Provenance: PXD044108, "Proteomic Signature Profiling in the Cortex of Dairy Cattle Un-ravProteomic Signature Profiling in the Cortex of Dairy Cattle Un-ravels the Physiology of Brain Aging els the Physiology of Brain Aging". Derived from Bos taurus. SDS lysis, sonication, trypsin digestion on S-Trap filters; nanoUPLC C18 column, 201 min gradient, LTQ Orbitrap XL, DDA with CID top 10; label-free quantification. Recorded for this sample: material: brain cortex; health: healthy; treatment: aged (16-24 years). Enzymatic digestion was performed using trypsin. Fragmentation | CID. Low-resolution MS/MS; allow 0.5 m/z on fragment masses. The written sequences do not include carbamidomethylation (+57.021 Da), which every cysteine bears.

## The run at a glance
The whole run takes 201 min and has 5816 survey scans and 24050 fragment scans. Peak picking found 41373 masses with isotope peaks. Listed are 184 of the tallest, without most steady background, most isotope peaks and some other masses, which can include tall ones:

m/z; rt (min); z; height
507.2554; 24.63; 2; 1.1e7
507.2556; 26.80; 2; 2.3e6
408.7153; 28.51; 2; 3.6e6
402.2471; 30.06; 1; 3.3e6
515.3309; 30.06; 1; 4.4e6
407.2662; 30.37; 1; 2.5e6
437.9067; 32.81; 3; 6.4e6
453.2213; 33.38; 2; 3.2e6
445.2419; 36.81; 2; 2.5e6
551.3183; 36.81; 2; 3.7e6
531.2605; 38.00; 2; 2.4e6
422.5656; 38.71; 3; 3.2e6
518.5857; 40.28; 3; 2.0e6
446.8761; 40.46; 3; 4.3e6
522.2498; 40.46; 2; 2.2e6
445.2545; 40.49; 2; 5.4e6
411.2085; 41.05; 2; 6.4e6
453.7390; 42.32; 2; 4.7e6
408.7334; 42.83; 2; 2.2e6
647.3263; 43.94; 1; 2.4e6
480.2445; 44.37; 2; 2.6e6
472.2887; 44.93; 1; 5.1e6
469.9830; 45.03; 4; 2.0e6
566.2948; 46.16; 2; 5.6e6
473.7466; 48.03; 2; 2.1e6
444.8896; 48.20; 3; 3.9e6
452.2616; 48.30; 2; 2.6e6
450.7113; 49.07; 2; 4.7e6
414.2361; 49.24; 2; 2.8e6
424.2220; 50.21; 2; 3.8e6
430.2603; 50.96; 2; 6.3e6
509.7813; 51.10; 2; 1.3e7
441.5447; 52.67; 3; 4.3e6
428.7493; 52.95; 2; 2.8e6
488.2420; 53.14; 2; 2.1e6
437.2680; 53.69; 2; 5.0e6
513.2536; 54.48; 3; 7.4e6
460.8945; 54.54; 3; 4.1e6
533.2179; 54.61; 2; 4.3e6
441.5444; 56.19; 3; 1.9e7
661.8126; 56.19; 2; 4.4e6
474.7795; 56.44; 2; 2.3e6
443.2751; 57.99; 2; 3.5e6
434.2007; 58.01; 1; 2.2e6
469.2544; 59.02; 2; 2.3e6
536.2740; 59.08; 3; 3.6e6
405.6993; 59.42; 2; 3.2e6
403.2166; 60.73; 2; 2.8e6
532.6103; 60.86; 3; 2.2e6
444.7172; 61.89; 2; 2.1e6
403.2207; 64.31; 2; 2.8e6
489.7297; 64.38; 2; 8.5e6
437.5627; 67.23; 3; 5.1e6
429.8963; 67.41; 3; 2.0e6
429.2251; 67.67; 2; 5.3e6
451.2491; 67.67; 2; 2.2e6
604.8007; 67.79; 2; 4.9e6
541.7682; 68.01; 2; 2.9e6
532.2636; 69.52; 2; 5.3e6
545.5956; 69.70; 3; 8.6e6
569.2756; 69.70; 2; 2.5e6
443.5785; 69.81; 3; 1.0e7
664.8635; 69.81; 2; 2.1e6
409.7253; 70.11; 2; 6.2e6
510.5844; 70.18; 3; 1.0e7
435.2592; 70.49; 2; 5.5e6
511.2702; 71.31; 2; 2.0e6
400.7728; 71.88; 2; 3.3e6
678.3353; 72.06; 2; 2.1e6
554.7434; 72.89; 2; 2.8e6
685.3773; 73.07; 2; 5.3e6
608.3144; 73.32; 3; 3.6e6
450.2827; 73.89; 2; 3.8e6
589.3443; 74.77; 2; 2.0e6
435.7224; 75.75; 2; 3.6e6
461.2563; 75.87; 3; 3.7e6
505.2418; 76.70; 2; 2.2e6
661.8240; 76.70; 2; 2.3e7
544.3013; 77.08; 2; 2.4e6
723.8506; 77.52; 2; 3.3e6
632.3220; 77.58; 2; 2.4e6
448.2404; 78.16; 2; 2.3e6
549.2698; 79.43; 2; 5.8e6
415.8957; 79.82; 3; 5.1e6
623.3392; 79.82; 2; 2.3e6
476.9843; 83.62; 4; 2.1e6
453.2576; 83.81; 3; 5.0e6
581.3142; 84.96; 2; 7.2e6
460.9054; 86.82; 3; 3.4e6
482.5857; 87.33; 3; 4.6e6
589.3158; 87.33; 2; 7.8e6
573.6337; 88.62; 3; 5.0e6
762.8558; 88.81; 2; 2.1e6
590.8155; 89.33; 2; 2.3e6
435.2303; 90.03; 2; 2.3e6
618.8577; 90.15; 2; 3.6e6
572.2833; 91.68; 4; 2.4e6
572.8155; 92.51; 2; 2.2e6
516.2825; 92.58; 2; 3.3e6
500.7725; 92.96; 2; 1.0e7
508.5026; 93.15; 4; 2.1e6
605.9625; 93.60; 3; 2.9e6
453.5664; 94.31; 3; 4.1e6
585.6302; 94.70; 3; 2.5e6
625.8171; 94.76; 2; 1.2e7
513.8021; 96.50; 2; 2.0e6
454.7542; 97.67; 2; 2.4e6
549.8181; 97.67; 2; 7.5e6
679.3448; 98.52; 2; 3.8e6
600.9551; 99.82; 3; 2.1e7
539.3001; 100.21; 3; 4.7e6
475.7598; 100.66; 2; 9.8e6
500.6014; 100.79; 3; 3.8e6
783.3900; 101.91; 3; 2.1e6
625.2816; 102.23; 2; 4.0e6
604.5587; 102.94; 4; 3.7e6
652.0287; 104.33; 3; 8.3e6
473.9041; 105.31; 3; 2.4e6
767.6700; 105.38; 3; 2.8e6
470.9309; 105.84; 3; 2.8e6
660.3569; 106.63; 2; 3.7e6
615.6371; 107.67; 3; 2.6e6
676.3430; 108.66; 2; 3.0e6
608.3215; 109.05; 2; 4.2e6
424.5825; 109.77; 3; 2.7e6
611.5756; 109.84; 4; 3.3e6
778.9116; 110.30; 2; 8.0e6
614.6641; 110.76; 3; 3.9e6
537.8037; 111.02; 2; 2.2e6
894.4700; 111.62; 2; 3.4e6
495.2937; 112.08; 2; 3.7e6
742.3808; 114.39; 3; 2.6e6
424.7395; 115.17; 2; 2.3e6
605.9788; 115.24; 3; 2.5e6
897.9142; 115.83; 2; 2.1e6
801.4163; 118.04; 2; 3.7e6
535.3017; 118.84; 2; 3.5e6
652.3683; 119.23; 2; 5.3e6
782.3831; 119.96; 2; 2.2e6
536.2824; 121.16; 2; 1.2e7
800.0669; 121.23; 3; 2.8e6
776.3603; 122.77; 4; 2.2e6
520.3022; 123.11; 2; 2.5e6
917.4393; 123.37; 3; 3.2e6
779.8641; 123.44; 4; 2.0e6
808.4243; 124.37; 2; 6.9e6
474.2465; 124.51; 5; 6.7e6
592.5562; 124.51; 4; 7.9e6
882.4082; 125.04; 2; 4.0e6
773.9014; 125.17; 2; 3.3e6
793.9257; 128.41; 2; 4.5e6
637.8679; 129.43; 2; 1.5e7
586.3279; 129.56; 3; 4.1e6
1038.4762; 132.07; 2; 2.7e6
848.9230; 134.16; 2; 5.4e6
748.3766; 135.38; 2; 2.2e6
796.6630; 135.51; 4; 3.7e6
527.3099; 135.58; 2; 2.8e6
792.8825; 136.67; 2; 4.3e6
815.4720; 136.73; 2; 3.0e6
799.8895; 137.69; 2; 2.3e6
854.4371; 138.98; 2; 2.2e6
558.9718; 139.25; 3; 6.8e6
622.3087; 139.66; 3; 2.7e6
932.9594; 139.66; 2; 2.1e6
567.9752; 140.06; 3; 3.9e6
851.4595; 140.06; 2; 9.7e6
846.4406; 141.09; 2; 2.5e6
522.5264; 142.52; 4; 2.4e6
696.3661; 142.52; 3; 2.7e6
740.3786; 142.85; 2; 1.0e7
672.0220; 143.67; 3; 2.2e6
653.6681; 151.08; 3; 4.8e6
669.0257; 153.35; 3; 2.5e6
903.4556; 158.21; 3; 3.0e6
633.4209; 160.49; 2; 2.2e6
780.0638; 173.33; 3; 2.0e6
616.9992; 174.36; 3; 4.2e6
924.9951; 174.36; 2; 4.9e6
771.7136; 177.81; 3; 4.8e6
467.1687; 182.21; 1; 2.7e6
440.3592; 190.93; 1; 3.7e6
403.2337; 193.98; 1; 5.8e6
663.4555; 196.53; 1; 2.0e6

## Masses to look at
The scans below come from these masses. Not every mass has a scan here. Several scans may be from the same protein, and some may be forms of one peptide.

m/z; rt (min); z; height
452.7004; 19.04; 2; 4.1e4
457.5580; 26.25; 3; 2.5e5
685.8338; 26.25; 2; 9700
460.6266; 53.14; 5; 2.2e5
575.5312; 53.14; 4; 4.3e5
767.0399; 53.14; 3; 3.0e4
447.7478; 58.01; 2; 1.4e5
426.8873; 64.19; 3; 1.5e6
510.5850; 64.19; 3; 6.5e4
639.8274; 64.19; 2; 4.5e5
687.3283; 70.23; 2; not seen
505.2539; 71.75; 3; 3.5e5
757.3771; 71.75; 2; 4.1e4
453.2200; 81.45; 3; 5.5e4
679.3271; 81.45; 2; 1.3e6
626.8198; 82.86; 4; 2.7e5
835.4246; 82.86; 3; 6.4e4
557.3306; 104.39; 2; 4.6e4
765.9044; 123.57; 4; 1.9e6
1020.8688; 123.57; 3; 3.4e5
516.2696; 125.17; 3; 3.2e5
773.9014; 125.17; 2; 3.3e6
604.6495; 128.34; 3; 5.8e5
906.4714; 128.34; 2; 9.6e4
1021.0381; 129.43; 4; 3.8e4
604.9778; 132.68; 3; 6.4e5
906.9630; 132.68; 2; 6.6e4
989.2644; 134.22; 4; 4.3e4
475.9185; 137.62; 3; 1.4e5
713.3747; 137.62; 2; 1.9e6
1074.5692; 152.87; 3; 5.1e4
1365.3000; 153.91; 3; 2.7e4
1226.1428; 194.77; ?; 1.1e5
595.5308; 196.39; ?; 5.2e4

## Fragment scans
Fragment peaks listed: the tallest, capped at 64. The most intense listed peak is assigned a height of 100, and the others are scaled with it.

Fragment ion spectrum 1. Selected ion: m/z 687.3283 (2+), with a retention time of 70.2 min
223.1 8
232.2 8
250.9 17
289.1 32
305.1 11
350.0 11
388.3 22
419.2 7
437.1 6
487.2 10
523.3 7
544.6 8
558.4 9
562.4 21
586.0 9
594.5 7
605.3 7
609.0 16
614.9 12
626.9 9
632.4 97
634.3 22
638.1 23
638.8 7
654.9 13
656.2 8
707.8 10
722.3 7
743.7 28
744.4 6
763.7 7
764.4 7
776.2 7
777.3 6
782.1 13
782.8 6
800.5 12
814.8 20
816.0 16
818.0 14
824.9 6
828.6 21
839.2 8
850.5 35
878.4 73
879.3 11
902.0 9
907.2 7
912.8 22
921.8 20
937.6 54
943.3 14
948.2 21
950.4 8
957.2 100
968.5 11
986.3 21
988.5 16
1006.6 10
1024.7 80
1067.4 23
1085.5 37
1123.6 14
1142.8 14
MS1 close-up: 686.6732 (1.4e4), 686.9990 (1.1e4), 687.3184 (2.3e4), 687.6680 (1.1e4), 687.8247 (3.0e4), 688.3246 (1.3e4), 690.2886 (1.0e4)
Assigned peaks: y10 at 1024.7, y9 at 937.6, b10 at 1085.5, y8 at 850.5, y3 at 289.1, b10-H2O at 1067.4, y4 at 388.3, y6 at 634.3, b9 at 986.3, y11²⁺ at 562.4, b2 at 250.9, y11 at 1123.6, b3 at 350.0, b9-H2O at 968.5, y5 at 487.2, y10-H2O at 1006.6, a2 at 223.1, y2 at 232.2, b4-H2O at 419.2, b7-H2O at 722.3, b4 at 437.1
Best hit: SYVSSSEM(ox)VVGGR
P(correct): 90%
From: Glial fibrillary acidic protein (GFAP, Q28115)

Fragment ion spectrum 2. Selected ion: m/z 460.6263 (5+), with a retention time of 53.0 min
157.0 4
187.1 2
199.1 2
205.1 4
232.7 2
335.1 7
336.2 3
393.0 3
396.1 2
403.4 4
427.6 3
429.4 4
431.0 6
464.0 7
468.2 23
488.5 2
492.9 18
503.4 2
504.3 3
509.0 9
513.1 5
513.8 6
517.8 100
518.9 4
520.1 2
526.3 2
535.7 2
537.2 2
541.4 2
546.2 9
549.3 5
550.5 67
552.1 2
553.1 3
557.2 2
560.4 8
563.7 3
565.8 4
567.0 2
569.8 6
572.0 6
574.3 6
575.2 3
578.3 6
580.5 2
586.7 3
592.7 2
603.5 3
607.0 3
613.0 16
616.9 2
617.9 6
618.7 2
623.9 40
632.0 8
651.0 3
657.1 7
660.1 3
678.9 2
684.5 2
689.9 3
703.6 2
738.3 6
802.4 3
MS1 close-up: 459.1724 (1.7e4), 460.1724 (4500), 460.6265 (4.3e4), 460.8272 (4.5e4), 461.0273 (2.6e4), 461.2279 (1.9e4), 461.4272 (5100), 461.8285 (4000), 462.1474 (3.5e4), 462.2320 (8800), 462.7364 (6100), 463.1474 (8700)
Assigned peaks: y10²⁺ at 517.8, y17³⁺ or b11-H2O²⁺ at 623.9, y10-NH3²⁺ or y10-H2O²⁺ at 509.0, y12²⁺ at 632.0, y3 at 335.1, y4 at 464.0, b4 at 431.0
Best hit: TMVVHEKPDDLGRGGNEESTK
P(correct): 99%
From: Superoxide dismutase [Cu-Zn] (SOD1, P00442)

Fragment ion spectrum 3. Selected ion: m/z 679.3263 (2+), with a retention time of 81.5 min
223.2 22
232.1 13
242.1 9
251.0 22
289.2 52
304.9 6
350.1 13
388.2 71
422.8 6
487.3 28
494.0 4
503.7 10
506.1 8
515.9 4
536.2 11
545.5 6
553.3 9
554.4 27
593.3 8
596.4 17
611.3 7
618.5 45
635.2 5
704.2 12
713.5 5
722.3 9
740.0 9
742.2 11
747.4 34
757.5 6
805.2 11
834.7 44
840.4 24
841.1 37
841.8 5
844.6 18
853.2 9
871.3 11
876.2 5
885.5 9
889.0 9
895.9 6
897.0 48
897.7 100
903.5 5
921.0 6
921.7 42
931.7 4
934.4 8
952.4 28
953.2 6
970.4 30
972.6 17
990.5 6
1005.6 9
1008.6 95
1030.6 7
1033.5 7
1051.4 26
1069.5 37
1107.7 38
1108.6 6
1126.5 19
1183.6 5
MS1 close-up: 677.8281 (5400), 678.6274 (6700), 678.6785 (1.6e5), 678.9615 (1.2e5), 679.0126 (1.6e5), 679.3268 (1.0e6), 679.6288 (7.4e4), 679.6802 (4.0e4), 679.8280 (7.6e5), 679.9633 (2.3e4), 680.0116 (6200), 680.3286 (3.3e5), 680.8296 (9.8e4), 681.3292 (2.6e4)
Against scan 1, this peptide measures about 16.00 Da lighter. Shared peaks include that scan's b2, b3, y2, y3, y4 and y5. Moved by the same mass: scan 1's b9 to 970.4, b10 to 1069.5, y6 to 618.5, y8 to 834.7, y9 to 921.7.
Assigned peaks: y10 at 1008.6, y4 at 388.2, y3 at 289.2, y6 at 618.5, y8 at 834.7, y9 at 921.7, y11 at 1107.7, b10 at 1069.5, y7 at 747.4, b9 at 970.4, b9-H2O at 952.4, y5 at 487.3, y11²⁺ at 554.4, b10-H2O at 1051.4, b2 at 251.0, a2 at 223.2, b11 at 1126.5, y2 at 232.1, b3 at 350.1, b8 at 871.3, b7-H2O at 722.3, b5-H2O at 506.1, b6-H2O at 593.3, b6 at 611.3, y10-H2O at 990.5, b12 at 1183.6, y9-H2O at 903.5
Best hit: SYVSSSEMVVGGR
P(correct): 99%
From: Glial fibrillary acidic protein (GFAP, Q28115)

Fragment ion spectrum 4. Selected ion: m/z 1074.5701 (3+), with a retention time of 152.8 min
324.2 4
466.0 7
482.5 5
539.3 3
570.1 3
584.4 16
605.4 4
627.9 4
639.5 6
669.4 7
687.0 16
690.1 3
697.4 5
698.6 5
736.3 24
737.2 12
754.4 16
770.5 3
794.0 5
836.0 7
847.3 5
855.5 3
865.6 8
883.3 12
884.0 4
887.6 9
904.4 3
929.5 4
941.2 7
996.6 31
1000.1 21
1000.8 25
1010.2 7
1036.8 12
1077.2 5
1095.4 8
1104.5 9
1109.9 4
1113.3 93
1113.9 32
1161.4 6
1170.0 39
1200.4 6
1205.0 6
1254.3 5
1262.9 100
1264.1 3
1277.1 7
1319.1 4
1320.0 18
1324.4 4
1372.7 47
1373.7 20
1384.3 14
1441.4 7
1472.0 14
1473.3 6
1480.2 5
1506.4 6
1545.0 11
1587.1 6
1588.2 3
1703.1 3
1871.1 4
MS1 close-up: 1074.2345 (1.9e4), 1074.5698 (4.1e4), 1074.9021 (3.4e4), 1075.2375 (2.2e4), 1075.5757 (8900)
Assigned peaks: y22²⁺ at 1262.9, y20²⁺ at 1113.3, y12 at 1372.7, y21²⁺ at 1170.0, b8 at 996.6, y18²⁺ or b18-H2O²⁺ at 1000.1, y12 13C at 1373.7, b5 at 584.4, y12²⁺ at 687.0, y13 at 1472.0, y27³⁺ at 1036.8, b7 at 883.3, y20-H2O²⁺ or y20-NH3²⁺ at 1104.5, b7-H2O at 865.6, y25²⁺ at 1441.4, a6 at 669.4, y14 at 1587.1, b6 at 697.4, y14²⁺ at 794.0, y14 13C at 1588.2, a7 at 855.5
Best hit: IPEDEIWLPEPESVDVPAKPITTTFLQR as its M+1 isotope
P(correct): 90%
From: Amine oxidase [flavin-containing] B (MAOB, P56560)

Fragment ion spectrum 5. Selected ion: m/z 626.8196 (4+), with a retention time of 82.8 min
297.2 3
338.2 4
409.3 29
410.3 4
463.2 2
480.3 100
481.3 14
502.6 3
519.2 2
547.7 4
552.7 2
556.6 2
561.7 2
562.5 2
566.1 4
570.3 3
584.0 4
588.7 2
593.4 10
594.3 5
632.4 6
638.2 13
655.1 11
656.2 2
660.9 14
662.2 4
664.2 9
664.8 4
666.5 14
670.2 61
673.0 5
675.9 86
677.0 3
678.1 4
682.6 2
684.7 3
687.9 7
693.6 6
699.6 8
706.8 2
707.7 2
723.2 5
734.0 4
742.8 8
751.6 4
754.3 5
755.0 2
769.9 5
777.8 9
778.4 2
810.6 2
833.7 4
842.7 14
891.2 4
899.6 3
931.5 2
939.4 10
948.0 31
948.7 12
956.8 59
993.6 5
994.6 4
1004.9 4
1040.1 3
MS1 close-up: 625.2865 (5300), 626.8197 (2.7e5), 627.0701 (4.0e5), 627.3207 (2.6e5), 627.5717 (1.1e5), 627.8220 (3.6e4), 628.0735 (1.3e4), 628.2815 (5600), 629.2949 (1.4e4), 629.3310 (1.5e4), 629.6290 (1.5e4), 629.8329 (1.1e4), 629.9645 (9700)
Assigned peaks: y4 at 480.3, b17³⁺ at 675.9, b16²⁺ at 956.8, y3 at 409.3, y4 13C at 481.3, b14²⁺ at 842.7, b16³⁺ at 638.2, y5 at 593.4, b20³⁺ or b13²⁺ at 777.8, b12²⁺ at 742.8, y2 at 338.2, b11²⁺ at 678.1, y3 13C at 410.3, b15²⁺ at 899.6
Best hit: QKLQDETNQRLEAENNLAAYR
P(correct): 99%
From: Glial fibrillary acidic protein (GFAP, Q28115)

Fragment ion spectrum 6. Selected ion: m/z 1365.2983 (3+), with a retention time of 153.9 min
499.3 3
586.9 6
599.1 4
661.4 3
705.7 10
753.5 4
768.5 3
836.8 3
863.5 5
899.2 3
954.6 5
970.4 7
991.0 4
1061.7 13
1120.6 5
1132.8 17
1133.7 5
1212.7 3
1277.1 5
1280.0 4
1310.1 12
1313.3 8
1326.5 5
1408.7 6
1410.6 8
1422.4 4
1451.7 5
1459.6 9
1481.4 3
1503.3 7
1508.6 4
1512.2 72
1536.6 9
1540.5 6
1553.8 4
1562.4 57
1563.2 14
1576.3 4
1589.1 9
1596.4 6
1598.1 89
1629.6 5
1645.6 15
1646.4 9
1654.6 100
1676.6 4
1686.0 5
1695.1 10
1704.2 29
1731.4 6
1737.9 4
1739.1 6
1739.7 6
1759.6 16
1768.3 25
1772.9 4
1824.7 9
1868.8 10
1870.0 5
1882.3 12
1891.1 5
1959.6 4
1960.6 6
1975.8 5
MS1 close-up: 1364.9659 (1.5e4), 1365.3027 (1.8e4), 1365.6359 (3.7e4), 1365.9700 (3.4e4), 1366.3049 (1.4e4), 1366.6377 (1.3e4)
Assigned peaks: -
Best hit: unknown

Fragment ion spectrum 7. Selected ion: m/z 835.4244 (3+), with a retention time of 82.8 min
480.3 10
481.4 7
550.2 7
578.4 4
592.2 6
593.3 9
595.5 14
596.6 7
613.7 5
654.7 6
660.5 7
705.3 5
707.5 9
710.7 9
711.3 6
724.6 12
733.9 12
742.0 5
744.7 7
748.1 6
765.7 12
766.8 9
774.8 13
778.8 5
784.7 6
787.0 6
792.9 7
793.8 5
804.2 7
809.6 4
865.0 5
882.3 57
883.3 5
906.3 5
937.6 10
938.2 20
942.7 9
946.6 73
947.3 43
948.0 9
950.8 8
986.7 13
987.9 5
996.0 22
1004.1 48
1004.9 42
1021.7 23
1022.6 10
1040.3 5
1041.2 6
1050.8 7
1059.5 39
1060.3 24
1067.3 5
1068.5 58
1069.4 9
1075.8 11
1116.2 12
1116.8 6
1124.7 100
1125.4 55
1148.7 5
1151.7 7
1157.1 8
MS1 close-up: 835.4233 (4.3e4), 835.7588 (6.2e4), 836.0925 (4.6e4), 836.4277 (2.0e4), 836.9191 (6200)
Assigned peaks: y19²⁺ at 1124.7, y16²⁺ at 946.6, y18²⁺ or b9-NH3 at 1068.5, y15²⁺ at 882.3, y17²⁺ at 1004.1, y9 at 1021.7, y13²⁺ at 774.8, y16-H2O²⁺ at 937.6, y9 13C at 1022.6, y4 at 480.3, y5 at 593.3, y6 at 707.5, y12²⁺ at 710.7
Best hit: QKLQDETNQRLEAENNLAAYR
P(correct): 99%
From: Glial fibrillary acidic protein (GFAP, Q28115)

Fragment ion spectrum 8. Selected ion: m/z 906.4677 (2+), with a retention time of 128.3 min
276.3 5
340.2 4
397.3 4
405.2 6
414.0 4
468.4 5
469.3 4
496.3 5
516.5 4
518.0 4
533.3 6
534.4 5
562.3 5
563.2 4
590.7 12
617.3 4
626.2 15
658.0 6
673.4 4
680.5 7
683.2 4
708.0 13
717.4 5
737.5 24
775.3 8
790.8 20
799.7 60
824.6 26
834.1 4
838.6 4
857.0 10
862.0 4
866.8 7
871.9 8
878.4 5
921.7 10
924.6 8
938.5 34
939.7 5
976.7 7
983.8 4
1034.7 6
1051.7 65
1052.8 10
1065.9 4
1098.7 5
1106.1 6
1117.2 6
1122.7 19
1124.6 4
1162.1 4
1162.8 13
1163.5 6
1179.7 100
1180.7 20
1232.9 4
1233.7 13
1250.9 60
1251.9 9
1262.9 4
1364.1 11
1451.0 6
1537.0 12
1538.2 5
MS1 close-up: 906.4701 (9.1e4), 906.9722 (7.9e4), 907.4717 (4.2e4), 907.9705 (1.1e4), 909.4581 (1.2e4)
Assigned peaks: y11 at 1179.7, y9 at 1051.7, y12 at 1250.9, y15²⁺ at 799.7, y8 at 938.5, y7 at 824.6, y6 at 737.5, y15-H2O²⁺ at 790.8, y11 13C at 1180.7, y10 at 1122.7, y12²⁺ at 626.2, y11-NH3 at 1162.8, y12-NH3 at 1233.7, y11²⁺ at 590.7, b15 at 1537.0, y13 at 1364.1, y8-NH3 at 921.7, y9 13C at 1052.8, y16²⁺ at 857.0, y12 13C at 1251.9, y5 at 680.5, y4 at 533.3, y9-NH3 at 1034.7, y3 at 405.2, y14 at 1451.0, y2 at 276.3, y12-H2O at 1232.9, b13-NH3 at 1262.9, y4-NH3 at 516.5
Best hit: VDFSLAGALNSGFKETR
P(correct): 99%
From: Glial fibrillary acidic protein (GFAP, Q28115)

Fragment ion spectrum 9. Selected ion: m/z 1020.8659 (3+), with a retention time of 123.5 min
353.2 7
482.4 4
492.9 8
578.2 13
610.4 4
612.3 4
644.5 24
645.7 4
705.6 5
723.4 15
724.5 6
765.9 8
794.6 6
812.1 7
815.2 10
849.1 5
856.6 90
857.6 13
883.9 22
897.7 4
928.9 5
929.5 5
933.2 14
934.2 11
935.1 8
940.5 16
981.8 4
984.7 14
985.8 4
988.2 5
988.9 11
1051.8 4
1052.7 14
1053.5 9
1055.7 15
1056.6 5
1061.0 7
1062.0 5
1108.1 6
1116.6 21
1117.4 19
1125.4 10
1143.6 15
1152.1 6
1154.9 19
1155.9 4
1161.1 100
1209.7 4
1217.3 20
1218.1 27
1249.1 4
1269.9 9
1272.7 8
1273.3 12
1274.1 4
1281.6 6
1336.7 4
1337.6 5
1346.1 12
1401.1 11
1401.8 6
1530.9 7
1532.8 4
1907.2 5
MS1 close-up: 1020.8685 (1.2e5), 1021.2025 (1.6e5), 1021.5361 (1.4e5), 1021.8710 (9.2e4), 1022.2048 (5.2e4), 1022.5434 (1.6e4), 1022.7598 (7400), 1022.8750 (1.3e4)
Assigned peaks: y21²⁺ at 1161.1, y8 at 856.6, y6 at 644.5, y16²⁺ at 883.9, y22²⁺ at 1217.3, y11 at 1154.9, b8 or y25³⁺ at 940.5, y10 at 1055.7, b6-H2O at 723.4, y9 at 984.7, y17²⁺ at 933.2, y11²⁺ at 578.2, y8 13C at 857.6, y24²⁺ at 1346.1, y25-H2O²⁺ or y13 at 1401.1, y20²⁺ at 1125.4, y15²⁺ at 815.2, y12 at 1269.9, y9²⁺ at 492.9, y14²⁺ at 765.9, y19²⁺ at 1061.0, y22³⁺ at 812.1, y23²⁺ at 1281.6, b7-H2O at 794.6, b16 at 1907.2, y18-H2O²⁺ at 988.2, y10 13C at 1056.6, y24³⁺ at 897.7, y6 13C at 645.7, y11 13C at 1155.9, b5-H2O at 610.4, y9 13C at 985.8, b4-H2O at 482.4
Best hit: ELQEQLAQQQVHVEMDVAKPDLTAALR
P(correct): 99%
From: Glial fibrillary acidic protein (GFAP, Q28115)

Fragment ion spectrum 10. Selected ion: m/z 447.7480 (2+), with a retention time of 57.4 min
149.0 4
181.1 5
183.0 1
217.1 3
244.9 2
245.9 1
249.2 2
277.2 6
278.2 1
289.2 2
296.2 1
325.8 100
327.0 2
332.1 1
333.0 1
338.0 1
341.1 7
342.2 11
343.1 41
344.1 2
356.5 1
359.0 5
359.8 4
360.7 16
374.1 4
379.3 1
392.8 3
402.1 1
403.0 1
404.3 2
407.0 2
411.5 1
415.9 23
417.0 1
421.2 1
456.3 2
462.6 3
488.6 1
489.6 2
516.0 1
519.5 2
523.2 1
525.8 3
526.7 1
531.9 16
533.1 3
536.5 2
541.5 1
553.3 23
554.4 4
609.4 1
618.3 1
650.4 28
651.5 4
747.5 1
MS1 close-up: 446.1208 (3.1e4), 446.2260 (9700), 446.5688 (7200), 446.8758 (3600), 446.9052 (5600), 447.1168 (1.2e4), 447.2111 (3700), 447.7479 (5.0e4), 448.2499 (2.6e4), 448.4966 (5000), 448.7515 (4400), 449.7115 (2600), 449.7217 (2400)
Assigned peaks: y6²⁺ at 325.8, y3 at 343.1, y6 at 650.4, y5 at 553.3, b3 at 342.2, y5²⁺ at 277.2, y6 13C at 651.5, y5 13C at 554.4, a2 at 217.1, b2 at 244.9, y4 at 456.3
Best hit: M(ox)PPPLPAR
P(correct): 99%
From: Glial fibrillary acidic protein (GFAP, Q28115)

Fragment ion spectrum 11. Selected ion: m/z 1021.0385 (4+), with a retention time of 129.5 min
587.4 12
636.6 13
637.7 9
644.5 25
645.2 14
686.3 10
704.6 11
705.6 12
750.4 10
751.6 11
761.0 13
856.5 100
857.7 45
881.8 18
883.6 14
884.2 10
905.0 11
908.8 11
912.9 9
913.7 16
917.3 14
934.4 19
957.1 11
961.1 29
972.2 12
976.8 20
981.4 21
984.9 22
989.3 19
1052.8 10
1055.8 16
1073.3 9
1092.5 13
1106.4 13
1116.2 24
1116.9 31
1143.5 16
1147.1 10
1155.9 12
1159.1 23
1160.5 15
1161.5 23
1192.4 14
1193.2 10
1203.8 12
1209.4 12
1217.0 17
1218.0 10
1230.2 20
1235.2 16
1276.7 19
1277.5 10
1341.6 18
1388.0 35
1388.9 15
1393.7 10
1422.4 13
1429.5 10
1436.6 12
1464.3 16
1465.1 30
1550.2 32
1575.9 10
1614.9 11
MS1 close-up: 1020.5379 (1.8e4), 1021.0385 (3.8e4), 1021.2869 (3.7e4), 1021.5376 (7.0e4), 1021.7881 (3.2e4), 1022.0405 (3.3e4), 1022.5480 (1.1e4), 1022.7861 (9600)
Relative to scan 9, the neutral mass is about 1020.55 Da heavier. Shared peaks include that scan's y6, y8, y9, y10 and y16²⁺.
Assigned peaks: y8 at 856.5, y8 13C at 857.7, y6 at 644.5, b19²⁺ at 1159.1, y9 at 984.9, b16²⁺ at 981.4, b21²⁺ at 1276.7, b14²⁺ at 881.8, b22²⁺ at 1341.6, b24²⁺ at 1464.3, y10 at 1055.8, y32³⁺ at 1235.2, b15²⁺ at 917.3, y16²⁺ at 883.6, y31³⁺ at 1192.4, b12²⁺ at 761.0, y28³⁺ at 1073.3
Best hit: KIHEEEVRELQEQLAQQQVHVEMDVAKPDLTAALR
P(correct): 99%
From: Glial fibrillary acidic protein (GFAP, Q28115)

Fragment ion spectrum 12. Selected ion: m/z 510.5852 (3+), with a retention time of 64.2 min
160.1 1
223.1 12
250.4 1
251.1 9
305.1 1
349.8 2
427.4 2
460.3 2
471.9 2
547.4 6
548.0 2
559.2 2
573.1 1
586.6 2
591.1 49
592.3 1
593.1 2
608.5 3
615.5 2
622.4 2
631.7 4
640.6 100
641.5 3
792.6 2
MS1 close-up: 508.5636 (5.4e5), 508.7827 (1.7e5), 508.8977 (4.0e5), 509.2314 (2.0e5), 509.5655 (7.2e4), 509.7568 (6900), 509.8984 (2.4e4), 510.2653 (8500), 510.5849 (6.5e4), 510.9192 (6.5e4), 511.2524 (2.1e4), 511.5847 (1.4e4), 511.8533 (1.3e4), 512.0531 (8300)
Assigned peaks: y12²⁺ at 640.6, y11²⁺ at 591.1, a2 or y4²⁺ at 223.1, b2 at 251.1, y10²⁺ at 547.4
Best hit: SYVSSSEM(ox)VVGGRR
P(correct): 90%
From: Glial fibrillary acidic protein (GFAP, Q28115)

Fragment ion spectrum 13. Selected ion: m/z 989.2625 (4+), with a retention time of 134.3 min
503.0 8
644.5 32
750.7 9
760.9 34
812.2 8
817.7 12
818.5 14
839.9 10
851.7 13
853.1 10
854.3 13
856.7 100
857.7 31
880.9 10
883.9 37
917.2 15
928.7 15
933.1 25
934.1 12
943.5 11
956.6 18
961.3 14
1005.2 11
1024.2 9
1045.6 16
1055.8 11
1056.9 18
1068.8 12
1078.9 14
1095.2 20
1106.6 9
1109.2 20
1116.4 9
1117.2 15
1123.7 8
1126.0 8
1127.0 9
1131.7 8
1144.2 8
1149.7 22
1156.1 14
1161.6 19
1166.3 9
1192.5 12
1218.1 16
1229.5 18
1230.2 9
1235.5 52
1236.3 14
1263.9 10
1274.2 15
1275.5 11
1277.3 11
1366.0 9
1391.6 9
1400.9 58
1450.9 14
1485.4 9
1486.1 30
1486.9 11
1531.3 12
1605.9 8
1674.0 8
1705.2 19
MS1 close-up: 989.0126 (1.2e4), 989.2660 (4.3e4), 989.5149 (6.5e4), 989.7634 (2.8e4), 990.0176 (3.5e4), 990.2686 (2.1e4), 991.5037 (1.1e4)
Assigned peaks: y8 at 856.7, y13 at 1400.9, y32³⁺ at 1235.5, y16²⁺ at 883.9, b12²⁺ at 760.9, y6 at 644.5, y8 13C at 857.7, b25²⁺ at 1486.1, y17²⁺ at 933.1, b18²⁺ at 1095.2, b14 at 1705.2, y22²⁺ at 1218.1, b17²⁺ at 1045.6, b13²⁺ at 817.7, y31³⁺ at 1192.5, y27²⁺ at 1531.3, y10 at 1055.8, b10 at 1263.9, b14²⁺ at 853.1, y29³⁺ at 1106.6, y20²⁺ at 1126.0, b8-H2O²⁺ at 503.0
Best hit: IHEEEVRELQEQLAQ(deam)QQVHVEMDVAKPDLTAALR
P(correct): 25%
Next best: IHEEEVRELQEQLAQQQ(deam)VHVEMDVAKPDLTAALR (prob. 25%); IHEEEVRELQEQLAQQ(deam)QVHVEMDVAKPDLTAALR (prob. 25%); IHEEEVRELQEQLAQQQVHVEMDVAKPDLTAALR as its M+1 isotope (prob. 10%)
From: Glial fibrillary acidic protein (GFAP, Q28115)

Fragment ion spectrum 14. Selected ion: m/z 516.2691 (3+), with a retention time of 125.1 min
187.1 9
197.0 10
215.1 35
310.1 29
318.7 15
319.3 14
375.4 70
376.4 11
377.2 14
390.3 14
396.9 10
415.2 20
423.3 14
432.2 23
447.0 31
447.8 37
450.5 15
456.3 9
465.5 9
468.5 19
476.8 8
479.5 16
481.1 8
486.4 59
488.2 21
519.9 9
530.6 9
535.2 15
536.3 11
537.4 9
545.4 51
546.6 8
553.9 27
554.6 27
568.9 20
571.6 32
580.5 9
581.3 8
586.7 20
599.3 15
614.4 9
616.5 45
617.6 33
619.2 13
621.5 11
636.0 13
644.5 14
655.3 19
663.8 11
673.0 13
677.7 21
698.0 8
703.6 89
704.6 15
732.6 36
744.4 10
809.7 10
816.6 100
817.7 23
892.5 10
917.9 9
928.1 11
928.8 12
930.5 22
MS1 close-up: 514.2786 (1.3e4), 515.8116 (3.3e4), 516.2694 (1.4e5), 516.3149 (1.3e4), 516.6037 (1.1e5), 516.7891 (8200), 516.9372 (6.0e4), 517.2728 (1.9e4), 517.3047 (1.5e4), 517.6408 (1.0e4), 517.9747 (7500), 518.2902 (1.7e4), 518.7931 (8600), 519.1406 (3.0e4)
Assigned peaks: y3 at 375.4, y6 at 732.6, y7²⁺ at 447.0, y9²⁺ at 553.9, b8 at 930.5, b4-H2O at 423.3, y3 13C at 376.4, y7 at 892.5
Best hit: QLQALTCDLESLR
P(correct): 99%
From: Glial fibrillary acidic protein (GFAP, Q28115)

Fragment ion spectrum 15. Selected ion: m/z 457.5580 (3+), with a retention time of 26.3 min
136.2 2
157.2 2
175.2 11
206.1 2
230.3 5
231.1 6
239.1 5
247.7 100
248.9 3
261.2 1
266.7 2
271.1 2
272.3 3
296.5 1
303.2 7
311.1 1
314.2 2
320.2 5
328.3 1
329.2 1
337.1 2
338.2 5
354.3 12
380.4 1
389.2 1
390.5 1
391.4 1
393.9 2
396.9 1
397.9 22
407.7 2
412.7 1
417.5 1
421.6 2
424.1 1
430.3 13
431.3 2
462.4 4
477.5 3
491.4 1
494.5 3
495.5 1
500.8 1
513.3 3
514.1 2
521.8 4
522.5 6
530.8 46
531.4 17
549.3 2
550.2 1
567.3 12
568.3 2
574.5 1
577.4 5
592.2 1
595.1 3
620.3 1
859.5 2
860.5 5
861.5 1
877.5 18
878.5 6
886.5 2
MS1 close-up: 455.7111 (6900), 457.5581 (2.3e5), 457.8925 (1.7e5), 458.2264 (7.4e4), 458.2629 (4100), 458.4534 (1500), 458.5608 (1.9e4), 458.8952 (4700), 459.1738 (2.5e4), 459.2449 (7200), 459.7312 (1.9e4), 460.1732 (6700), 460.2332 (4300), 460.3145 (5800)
Assigned peaks: y3²⁺ at 247.7, y8²⁺ at 530.8, y6²⁺ at 397.9, b8 at 877.5, b4-H2O or b8-H2O²⁺ at 430.3, y1 at 175.2, b8 13C at 878.5, b8-NH3 at 860.5, b5 at 577.4, y8-H2O²⁺ at 521.8, y7²⁺ at 462.4, y3 at 494.5, y9²⁺ at 595.1, b8-H2O at 859.5, b8-NH3 13C at 861.5
Best hit: (pyro)-QAKHEANDYRR
P(correct): 99%
From: Glial fibrillary acidic protein (GFAP, Q28115)

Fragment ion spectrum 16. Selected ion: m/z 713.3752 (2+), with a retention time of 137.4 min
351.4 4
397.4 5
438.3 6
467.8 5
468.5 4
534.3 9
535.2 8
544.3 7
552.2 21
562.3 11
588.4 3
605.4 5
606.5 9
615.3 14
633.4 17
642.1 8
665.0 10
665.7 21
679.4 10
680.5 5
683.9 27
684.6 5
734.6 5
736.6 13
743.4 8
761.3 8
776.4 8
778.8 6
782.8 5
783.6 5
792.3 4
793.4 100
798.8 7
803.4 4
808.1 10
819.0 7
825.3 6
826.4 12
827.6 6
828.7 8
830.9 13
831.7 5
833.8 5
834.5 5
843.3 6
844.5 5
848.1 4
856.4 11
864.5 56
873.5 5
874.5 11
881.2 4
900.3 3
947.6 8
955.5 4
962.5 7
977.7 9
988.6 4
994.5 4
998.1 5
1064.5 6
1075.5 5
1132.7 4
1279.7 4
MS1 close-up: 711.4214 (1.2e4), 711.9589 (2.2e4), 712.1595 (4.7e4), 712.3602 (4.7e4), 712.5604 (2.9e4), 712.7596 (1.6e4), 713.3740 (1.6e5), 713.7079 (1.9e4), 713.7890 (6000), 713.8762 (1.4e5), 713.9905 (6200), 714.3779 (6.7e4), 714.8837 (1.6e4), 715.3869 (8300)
Relative to scan 8, this peptide measures about 386.19 Da lighter. Shifted by that mass: that scan's y6 to 351.4 (y3 here), y7 to 438.3 (y4 here), y8 to 552.2 (y5 here), y10 to 736.6 (y7 here), y11 to 793.4 (y8 here).
Assigned peaks: y8 at 793.4, y9 at 864.5, y5 at 552.2, b6 at 633.4, b6-H2O at 615.3, y7 at 736.6, b5 at 562.3, b9 at 874.5, b9-H2O at 856.4, a5 or y5-H2O at 534.3, y10 at 977.7, y12²⁺ at 606.5, b8 at 761.3, y8-NH3 at 776.4, b8-H2O at 743.4, b5-H2O at 544.3, y4 at 438.3, y11 at 1064.5, b11 at 1075.5, a6 at 605.4, b13 at 1279.7, b12 at 1132.7, b10 at 988.6, y3 at 351.4
Best hit: VDFSLAGALNSGFK
P(correct): 99%
From: Glial fibrillary acidic protein (GFAP, Q28115)

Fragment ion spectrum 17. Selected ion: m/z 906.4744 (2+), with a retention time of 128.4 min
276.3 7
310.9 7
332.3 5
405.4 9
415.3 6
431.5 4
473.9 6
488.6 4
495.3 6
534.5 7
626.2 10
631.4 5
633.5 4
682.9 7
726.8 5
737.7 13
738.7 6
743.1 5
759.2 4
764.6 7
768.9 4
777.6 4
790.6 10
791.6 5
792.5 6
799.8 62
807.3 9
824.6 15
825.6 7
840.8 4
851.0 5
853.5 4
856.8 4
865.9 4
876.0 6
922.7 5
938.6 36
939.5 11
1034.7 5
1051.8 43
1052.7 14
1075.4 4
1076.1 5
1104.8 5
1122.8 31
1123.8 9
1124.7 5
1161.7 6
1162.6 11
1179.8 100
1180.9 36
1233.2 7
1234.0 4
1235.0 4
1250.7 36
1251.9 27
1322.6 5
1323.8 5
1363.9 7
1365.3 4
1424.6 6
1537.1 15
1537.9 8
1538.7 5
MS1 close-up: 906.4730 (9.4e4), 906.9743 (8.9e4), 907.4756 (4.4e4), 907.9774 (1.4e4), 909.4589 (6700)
Same precursor as scan 8 and at about the same time. The peaks in common include that scan's y8, y9, y10, y11, y12, y12²⁺, y13 and y15²⁺.
Assigned peaks: y11 at 1179.8, y15²⁺ at 799.8, y9 at 1051.8, y8 at 938.6, y11 13C at 1180.9, y12 at 1250.7, y10 at 1122.8, y12 13C at 1251.9, b15 at 1537.1, y7 at 824.6, y9 13C at 1052.7, y6 at 737.7, y8 13C at 939.5, y15-H2O²⁺ at 790.6, y12²⁺ at 626.2, y10 13C at 1123.8, y3 at 405.4, b15 13C at 1537.9, y7 13C at 825.6, y2 at 276.3, a5 at 534.5, y13 at 1363.9, y6 13C at 738.7, y11-H2O at 1161.7, y9-NH3 at 1034.7, b6 at 633.5
Best hit: VDFSLAGALNSGFKETR
P(correct): 99%
From: Glial fibrillary acidic protein (GFAP, Q28115)

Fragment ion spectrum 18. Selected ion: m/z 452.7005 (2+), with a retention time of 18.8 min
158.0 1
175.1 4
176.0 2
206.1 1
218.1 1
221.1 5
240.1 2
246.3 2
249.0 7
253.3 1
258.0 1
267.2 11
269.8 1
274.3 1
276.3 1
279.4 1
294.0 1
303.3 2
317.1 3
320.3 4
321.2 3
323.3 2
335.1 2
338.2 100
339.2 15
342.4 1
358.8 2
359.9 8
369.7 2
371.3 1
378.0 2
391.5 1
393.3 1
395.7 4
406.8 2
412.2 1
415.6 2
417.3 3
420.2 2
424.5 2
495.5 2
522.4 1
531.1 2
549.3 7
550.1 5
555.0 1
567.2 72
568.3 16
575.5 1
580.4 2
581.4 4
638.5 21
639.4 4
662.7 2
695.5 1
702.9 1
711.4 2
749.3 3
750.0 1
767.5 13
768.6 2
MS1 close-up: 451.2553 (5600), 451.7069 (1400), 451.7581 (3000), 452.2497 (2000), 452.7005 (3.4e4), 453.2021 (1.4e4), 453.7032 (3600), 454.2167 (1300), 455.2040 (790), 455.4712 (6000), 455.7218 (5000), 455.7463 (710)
Assigned peaks: y2 or b3 at 338.2, y4 or b5 at 567.2, y5 at 638.5, y6 at 767.5, b2 at 267.2, b2-H2O at 249.0, y5 13C at 639.4, y1 at 175.1, y6-H2O at 749.3, y6 13C at 768.6
Best hit: HEANDYR
P(correct): 99%
From: Glial fibrillary acidic protein (GFAP, Q28115)

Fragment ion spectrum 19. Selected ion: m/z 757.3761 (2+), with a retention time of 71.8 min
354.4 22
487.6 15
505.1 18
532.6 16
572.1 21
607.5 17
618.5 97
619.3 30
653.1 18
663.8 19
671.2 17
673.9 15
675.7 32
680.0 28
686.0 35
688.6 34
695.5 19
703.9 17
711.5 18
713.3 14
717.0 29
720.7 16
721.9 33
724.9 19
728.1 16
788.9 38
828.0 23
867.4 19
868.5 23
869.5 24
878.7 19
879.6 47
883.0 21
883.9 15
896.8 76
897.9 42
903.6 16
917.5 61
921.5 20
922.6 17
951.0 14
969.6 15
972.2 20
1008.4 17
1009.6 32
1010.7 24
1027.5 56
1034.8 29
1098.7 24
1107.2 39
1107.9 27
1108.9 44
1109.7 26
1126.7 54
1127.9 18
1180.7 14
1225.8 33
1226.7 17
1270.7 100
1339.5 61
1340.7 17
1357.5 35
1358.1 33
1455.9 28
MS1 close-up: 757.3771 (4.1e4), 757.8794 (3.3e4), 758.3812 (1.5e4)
Against scan 3, the neutral mass is about 156.10 Da heavier. The peaks in common include that scan's y5, y6, y9, y10 and y11. Shifted by that mass: that scan's b8 to 1027.5 (b9 here), b9 to 1126.7 (b10 here), b10 to 1225.8 (b11 here), b12 to 1339.5 (b13 here).
Assigned peaks: y12 at 1270.7, y6 at 618.5, b13 at 1339.5, b9 at 1027.5, b10 at 1126.7, y13 at 1357.5, b11 at 1225.8, b9-H2O at 1009.6, y6 13C at 619.3, y11 at 1107.9, b9-H2O 13C at 1010.7, y9 at 921.5, b8-H2O at 878.7, b10 13C at 1127.9, y10²⁺ at 505.1, y10 at 1008.4, b11 13C at 1226.7, y9-H2O at 903.6, y5 at 487.6
Best hit: RSYVSSSEMVVGGR
P(correct): 99%
From: Glial fibrillary acidic protein (GFAP, Q28115)

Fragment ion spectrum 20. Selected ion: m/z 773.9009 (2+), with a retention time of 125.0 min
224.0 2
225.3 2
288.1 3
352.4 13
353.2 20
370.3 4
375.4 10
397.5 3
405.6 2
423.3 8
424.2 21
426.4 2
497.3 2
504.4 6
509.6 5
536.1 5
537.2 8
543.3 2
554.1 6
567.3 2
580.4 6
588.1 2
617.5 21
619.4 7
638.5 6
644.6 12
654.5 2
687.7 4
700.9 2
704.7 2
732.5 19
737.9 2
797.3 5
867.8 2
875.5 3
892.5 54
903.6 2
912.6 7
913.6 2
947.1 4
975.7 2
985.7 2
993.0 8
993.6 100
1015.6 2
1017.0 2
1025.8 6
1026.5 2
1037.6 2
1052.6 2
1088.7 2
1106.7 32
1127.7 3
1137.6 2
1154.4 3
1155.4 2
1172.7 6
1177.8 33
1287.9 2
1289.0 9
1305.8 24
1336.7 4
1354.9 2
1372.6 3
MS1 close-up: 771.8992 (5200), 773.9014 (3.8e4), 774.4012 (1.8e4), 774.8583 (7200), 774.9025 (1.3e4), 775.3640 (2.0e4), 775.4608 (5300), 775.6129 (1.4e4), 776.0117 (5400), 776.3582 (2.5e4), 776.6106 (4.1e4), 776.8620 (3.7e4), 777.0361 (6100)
The same neutral mass as scan 14, at another charge and at about the same time. Shared peaks include that scan's y3, y6, y7 and y9²⁺.
Assigned peaks: y8 at 993.6, y7 at 892.5, y10 at 1177.8, y9 at 1106.7, y11 at 1305.8, b4-NH3 at 424.2, y5 at 617.5, b3-NH3 at 353.2, y6 at 732.5, b3-H2O at 352.4, y11-H2O²⁺ at 644.6, y3 at 375.4, b4-H2O at 423.3, b8-H2O at 912.6, y4 at 504.4, b6-NH3 at 638.5, y10-H2O²⁺ at 580.4, b10 at 1172.7, y9²⁺ at 554.1, b3 at 370.3, y7-NH3 at 875.5, b9-NH3 at 1026.5, y9-H2O at 1088.7, b12-H2O at 1354.9, y8-H2O at 975.7, b2-NH3 at 225.3
Best hit: QLQALTCDLESLR
P(correct): 99%
From: Glial fibrillary acidic protein (GFAP, Q28115)

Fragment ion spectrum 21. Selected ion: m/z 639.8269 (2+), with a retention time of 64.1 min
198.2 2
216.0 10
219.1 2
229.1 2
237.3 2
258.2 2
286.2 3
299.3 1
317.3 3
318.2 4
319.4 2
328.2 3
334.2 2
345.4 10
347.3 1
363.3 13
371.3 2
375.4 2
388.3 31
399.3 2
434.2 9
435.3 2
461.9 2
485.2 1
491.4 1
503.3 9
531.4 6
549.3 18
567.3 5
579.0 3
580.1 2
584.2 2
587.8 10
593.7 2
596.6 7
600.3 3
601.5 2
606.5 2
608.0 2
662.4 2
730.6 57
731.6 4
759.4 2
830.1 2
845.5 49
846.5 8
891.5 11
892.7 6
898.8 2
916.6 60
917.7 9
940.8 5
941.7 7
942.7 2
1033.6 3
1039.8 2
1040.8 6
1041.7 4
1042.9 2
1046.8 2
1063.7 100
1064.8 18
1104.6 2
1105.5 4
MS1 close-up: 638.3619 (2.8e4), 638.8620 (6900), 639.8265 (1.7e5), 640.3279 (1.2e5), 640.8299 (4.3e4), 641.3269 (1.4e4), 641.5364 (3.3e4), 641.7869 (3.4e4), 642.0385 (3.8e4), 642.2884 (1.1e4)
Assigned peaks: y10 at 1063.7, y9 at 916.6, y7 at 730.6, y8 at 845.5, y4 at 388.3, y10 13C at 1064.8, b5 at 549.3, b3 at 363.3, b8 at 891.5, b3-H2O at 345.4, y9 13C at 917.7, y5 at 503.3, b4 at 434.2, y8 13C at 846.5, y11²⁺ at 596.6, b5-H2O at 531.4, y7 13C at 731.6, y3 at 317.3, b10 at 1033.6, y6-NH3 at 600.3, b7-NH3 at 759.4, b6 at 662.4, y4-NH3 at 371.3, b4 13C at 435.3, b11 at 1104.6, b2-H2O at 198.2
Best hit: SKFADLNDAAAR
P(correct): 99%
From: Glial fibrillary acidic protein (GFAP, Q28115)

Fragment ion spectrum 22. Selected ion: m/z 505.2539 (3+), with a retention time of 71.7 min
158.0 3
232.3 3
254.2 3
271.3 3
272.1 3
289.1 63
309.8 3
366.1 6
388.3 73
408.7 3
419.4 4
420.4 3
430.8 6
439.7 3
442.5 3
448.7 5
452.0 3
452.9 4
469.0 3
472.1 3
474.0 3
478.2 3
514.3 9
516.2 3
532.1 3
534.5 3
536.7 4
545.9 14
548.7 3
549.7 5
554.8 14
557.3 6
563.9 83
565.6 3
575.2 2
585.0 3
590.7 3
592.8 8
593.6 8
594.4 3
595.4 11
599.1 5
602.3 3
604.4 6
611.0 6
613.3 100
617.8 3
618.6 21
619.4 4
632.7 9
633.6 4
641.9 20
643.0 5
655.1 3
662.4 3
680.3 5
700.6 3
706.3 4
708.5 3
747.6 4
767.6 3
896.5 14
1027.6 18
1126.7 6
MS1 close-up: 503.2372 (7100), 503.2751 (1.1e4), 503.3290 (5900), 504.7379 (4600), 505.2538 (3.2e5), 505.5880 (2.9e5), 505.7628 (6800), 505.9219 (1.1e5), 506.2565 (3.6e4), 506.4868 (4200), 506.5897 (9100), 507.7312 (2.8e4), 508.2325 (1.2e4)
The same neutral mass as scan 19, in a different charge state and at about the same time. The peaks in common include that scan's b9, b10 and y6.
Assigned peaks: b11²⁺ at 613.3, b10²⁺ at 563.9, y4 at 388.3, y3 at 289.1, y6 at 618.6, b12²⁺ at 641.9, b9 at 1027.6, b8 at 896.5, y11²⁺ or b10-H2O²⁺ at 554.8, b9²⁺ at 514.3, b12-H2O²⁺ at 632.7, b5 at 593.6, b10 at 1126.7, b6 at 680.3, y7 at 747.6, y6 13C at 619.4, y2 at 232.3, b7 at 767.6, b6-H2O at 662.4, b5 13C at 594.4
Best hit: RSYVSSSEMVVGGR
P(correct): 99%
From: Glial fibrillary acidic protein (GFAP, Q28115)

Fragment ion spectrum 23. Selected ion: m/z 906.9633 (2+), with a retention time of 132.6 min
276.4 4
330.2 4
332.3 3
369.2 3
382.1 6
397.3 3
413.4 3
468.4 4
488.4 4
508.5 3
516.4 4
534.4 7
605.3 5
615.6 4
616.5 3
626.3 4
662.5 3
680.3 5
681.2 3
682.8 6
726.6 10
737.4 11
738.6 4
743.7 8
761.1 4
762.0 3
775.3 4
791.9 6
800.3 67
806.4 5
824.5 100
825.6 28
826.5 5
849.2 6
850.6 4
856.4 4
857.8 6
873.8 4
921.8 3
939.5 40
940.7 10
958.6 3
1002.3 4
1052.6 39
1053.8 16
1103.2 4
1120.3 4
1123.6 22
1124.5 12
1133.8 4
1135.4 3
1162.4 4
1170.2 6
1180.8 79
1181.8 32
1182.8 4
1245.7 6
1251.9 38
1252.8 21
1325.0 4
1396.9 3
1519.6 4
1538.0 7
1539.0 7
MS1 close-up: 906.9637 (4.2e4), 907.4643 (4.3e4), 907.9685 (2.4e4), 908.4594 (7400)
Compared with scan 17, the neutral mass is about 0.98 Da heavier. Recurring here: that scan's y2, y6 and y7.
Assigned peaks: y7 at 824.5, y11 at 1180.8, y15²⁺ at 800.3, y8 at 939.5, y9 at 1052.6, y12 at 1251.9, y11 13C at 1181.8, y7 13C at 825.6, y10 at 1123.6, y12 13C at 1252.8, y9 13C at 1053.8, y10 13C at 1124.5, y6 at 737.4, y8 13C at 940.7, y14²⁺ at 726.6, a5 at 534.4, a6 at 605.3, y5 at 680.3, y2 at 276.4, y4-NH3 at 516.4, y6 13C at 738.6
Best hit: VDFSLAGALN(deam)SGFKETR
P(correct): 98%
From: Glial fibrillary acidic protein (GFAP, Q28115)

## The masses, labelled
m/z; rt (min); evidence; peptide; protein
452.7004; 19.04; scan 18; HEANDYR; GFAP
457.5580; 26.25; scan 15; (pyro)-QAKHEANDYRR; GFAP
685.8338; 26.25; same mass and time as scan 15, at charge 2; (pyro)-QAKHEANDYRR; GFAP
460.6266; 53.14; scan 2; TMVVHEKPDDLGRGGNEESTK; SOD1
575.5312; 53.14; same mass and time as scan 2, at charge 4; TMVVHEKPDDLGRGGNEESTK; SOD1
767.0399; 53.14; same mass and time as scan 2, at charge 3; TMVVHEKPDDLGRGGNEESTK; SOD1
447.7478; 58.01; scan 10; M(ox)PPPLPAR; GFAP
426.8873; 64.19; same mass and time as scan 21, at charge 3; SKFADLNDAAAR; GFAP
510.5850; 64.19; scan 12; SYVSSSEM(ox)VVGGRR; GFAP
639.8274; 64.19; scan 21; SKFADLNDAAAR; GFAP
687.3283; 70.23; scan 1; SYVSSSEM(ox)VVGGR; GFAP
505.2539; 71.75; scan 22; RSYVSSSEMVVGGR; GFAP
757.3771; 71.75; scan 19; RSYVSSSEMVVGGR; GFAP
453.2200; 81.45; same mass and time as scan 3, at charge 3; SYVSSSEMVVGGR; GFAP
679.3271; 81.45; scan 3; SYVSSSEMVVGGR; GFAP
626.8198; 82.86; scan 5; QKLQDETNQRLEAENNLAAYR; GFAP
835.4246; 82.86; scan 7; QKLQDETNQRLEAENNLAAYR; GFAP
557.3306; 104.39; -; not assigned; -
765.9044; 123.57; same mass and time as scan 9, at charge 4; ELQEQLAQQQVHVEMDVAKPDLTAALR; GFAP
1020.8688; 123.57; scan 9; ELQEQLAQQQVHVEMDVAKPDLTAALR; GFAP
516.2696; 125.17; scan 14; QLQALTCDLESLR; GFAP
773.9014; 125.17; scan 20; QLQALTCDLESLR; GFAP
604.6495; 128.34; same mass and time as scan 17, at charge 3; VDFSLAGALNSGFKETR; GFAP
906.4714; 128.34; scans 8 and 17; VDFSLAGALNSGFKETR; GFAP
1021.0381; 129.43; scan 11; KIHEEEVRELQEQLAQQQVHVEMDVAKPDLTAALR; GFAP
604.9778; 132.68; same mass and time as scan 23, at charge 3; VDFSLAGALN(deam)SGFKETR; GFAP
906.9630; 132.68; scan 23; VDFSLAGALN(deam)SGFKETR; GFAP
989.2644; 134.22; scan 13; IHEEEVRELQEQLAQ(deam)QQVHVEMDVAKPDLTAALR (modification uncertain); GFAP
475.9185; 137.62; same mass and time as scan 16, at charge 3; VDFSLAGALNSGFK; GFAP
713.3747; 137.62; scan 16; VDFSLAGALNSGFK; GFAP
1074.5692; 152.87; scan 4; IPEDEIWLPEPESVDVPAKPITTTFLQR as its M+1 isotope; MAOB
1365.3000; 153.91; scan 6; not assigned; -
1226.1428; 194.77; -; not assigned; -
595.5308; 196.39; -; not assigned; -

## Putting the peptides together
- Scans 1, 3, 5, 7, 8, 9, 10, 11, 12, 13, 14, 15, 16, 17, 18, 19, 20, 21, 22 and 23: 14 peptides of Glial fibrillary acidic protein (GFAP, Q28115). These scans cover residues 12-26, 38-62, 149-169, 198-232, 255-266 and 273-296 of its 428 residues.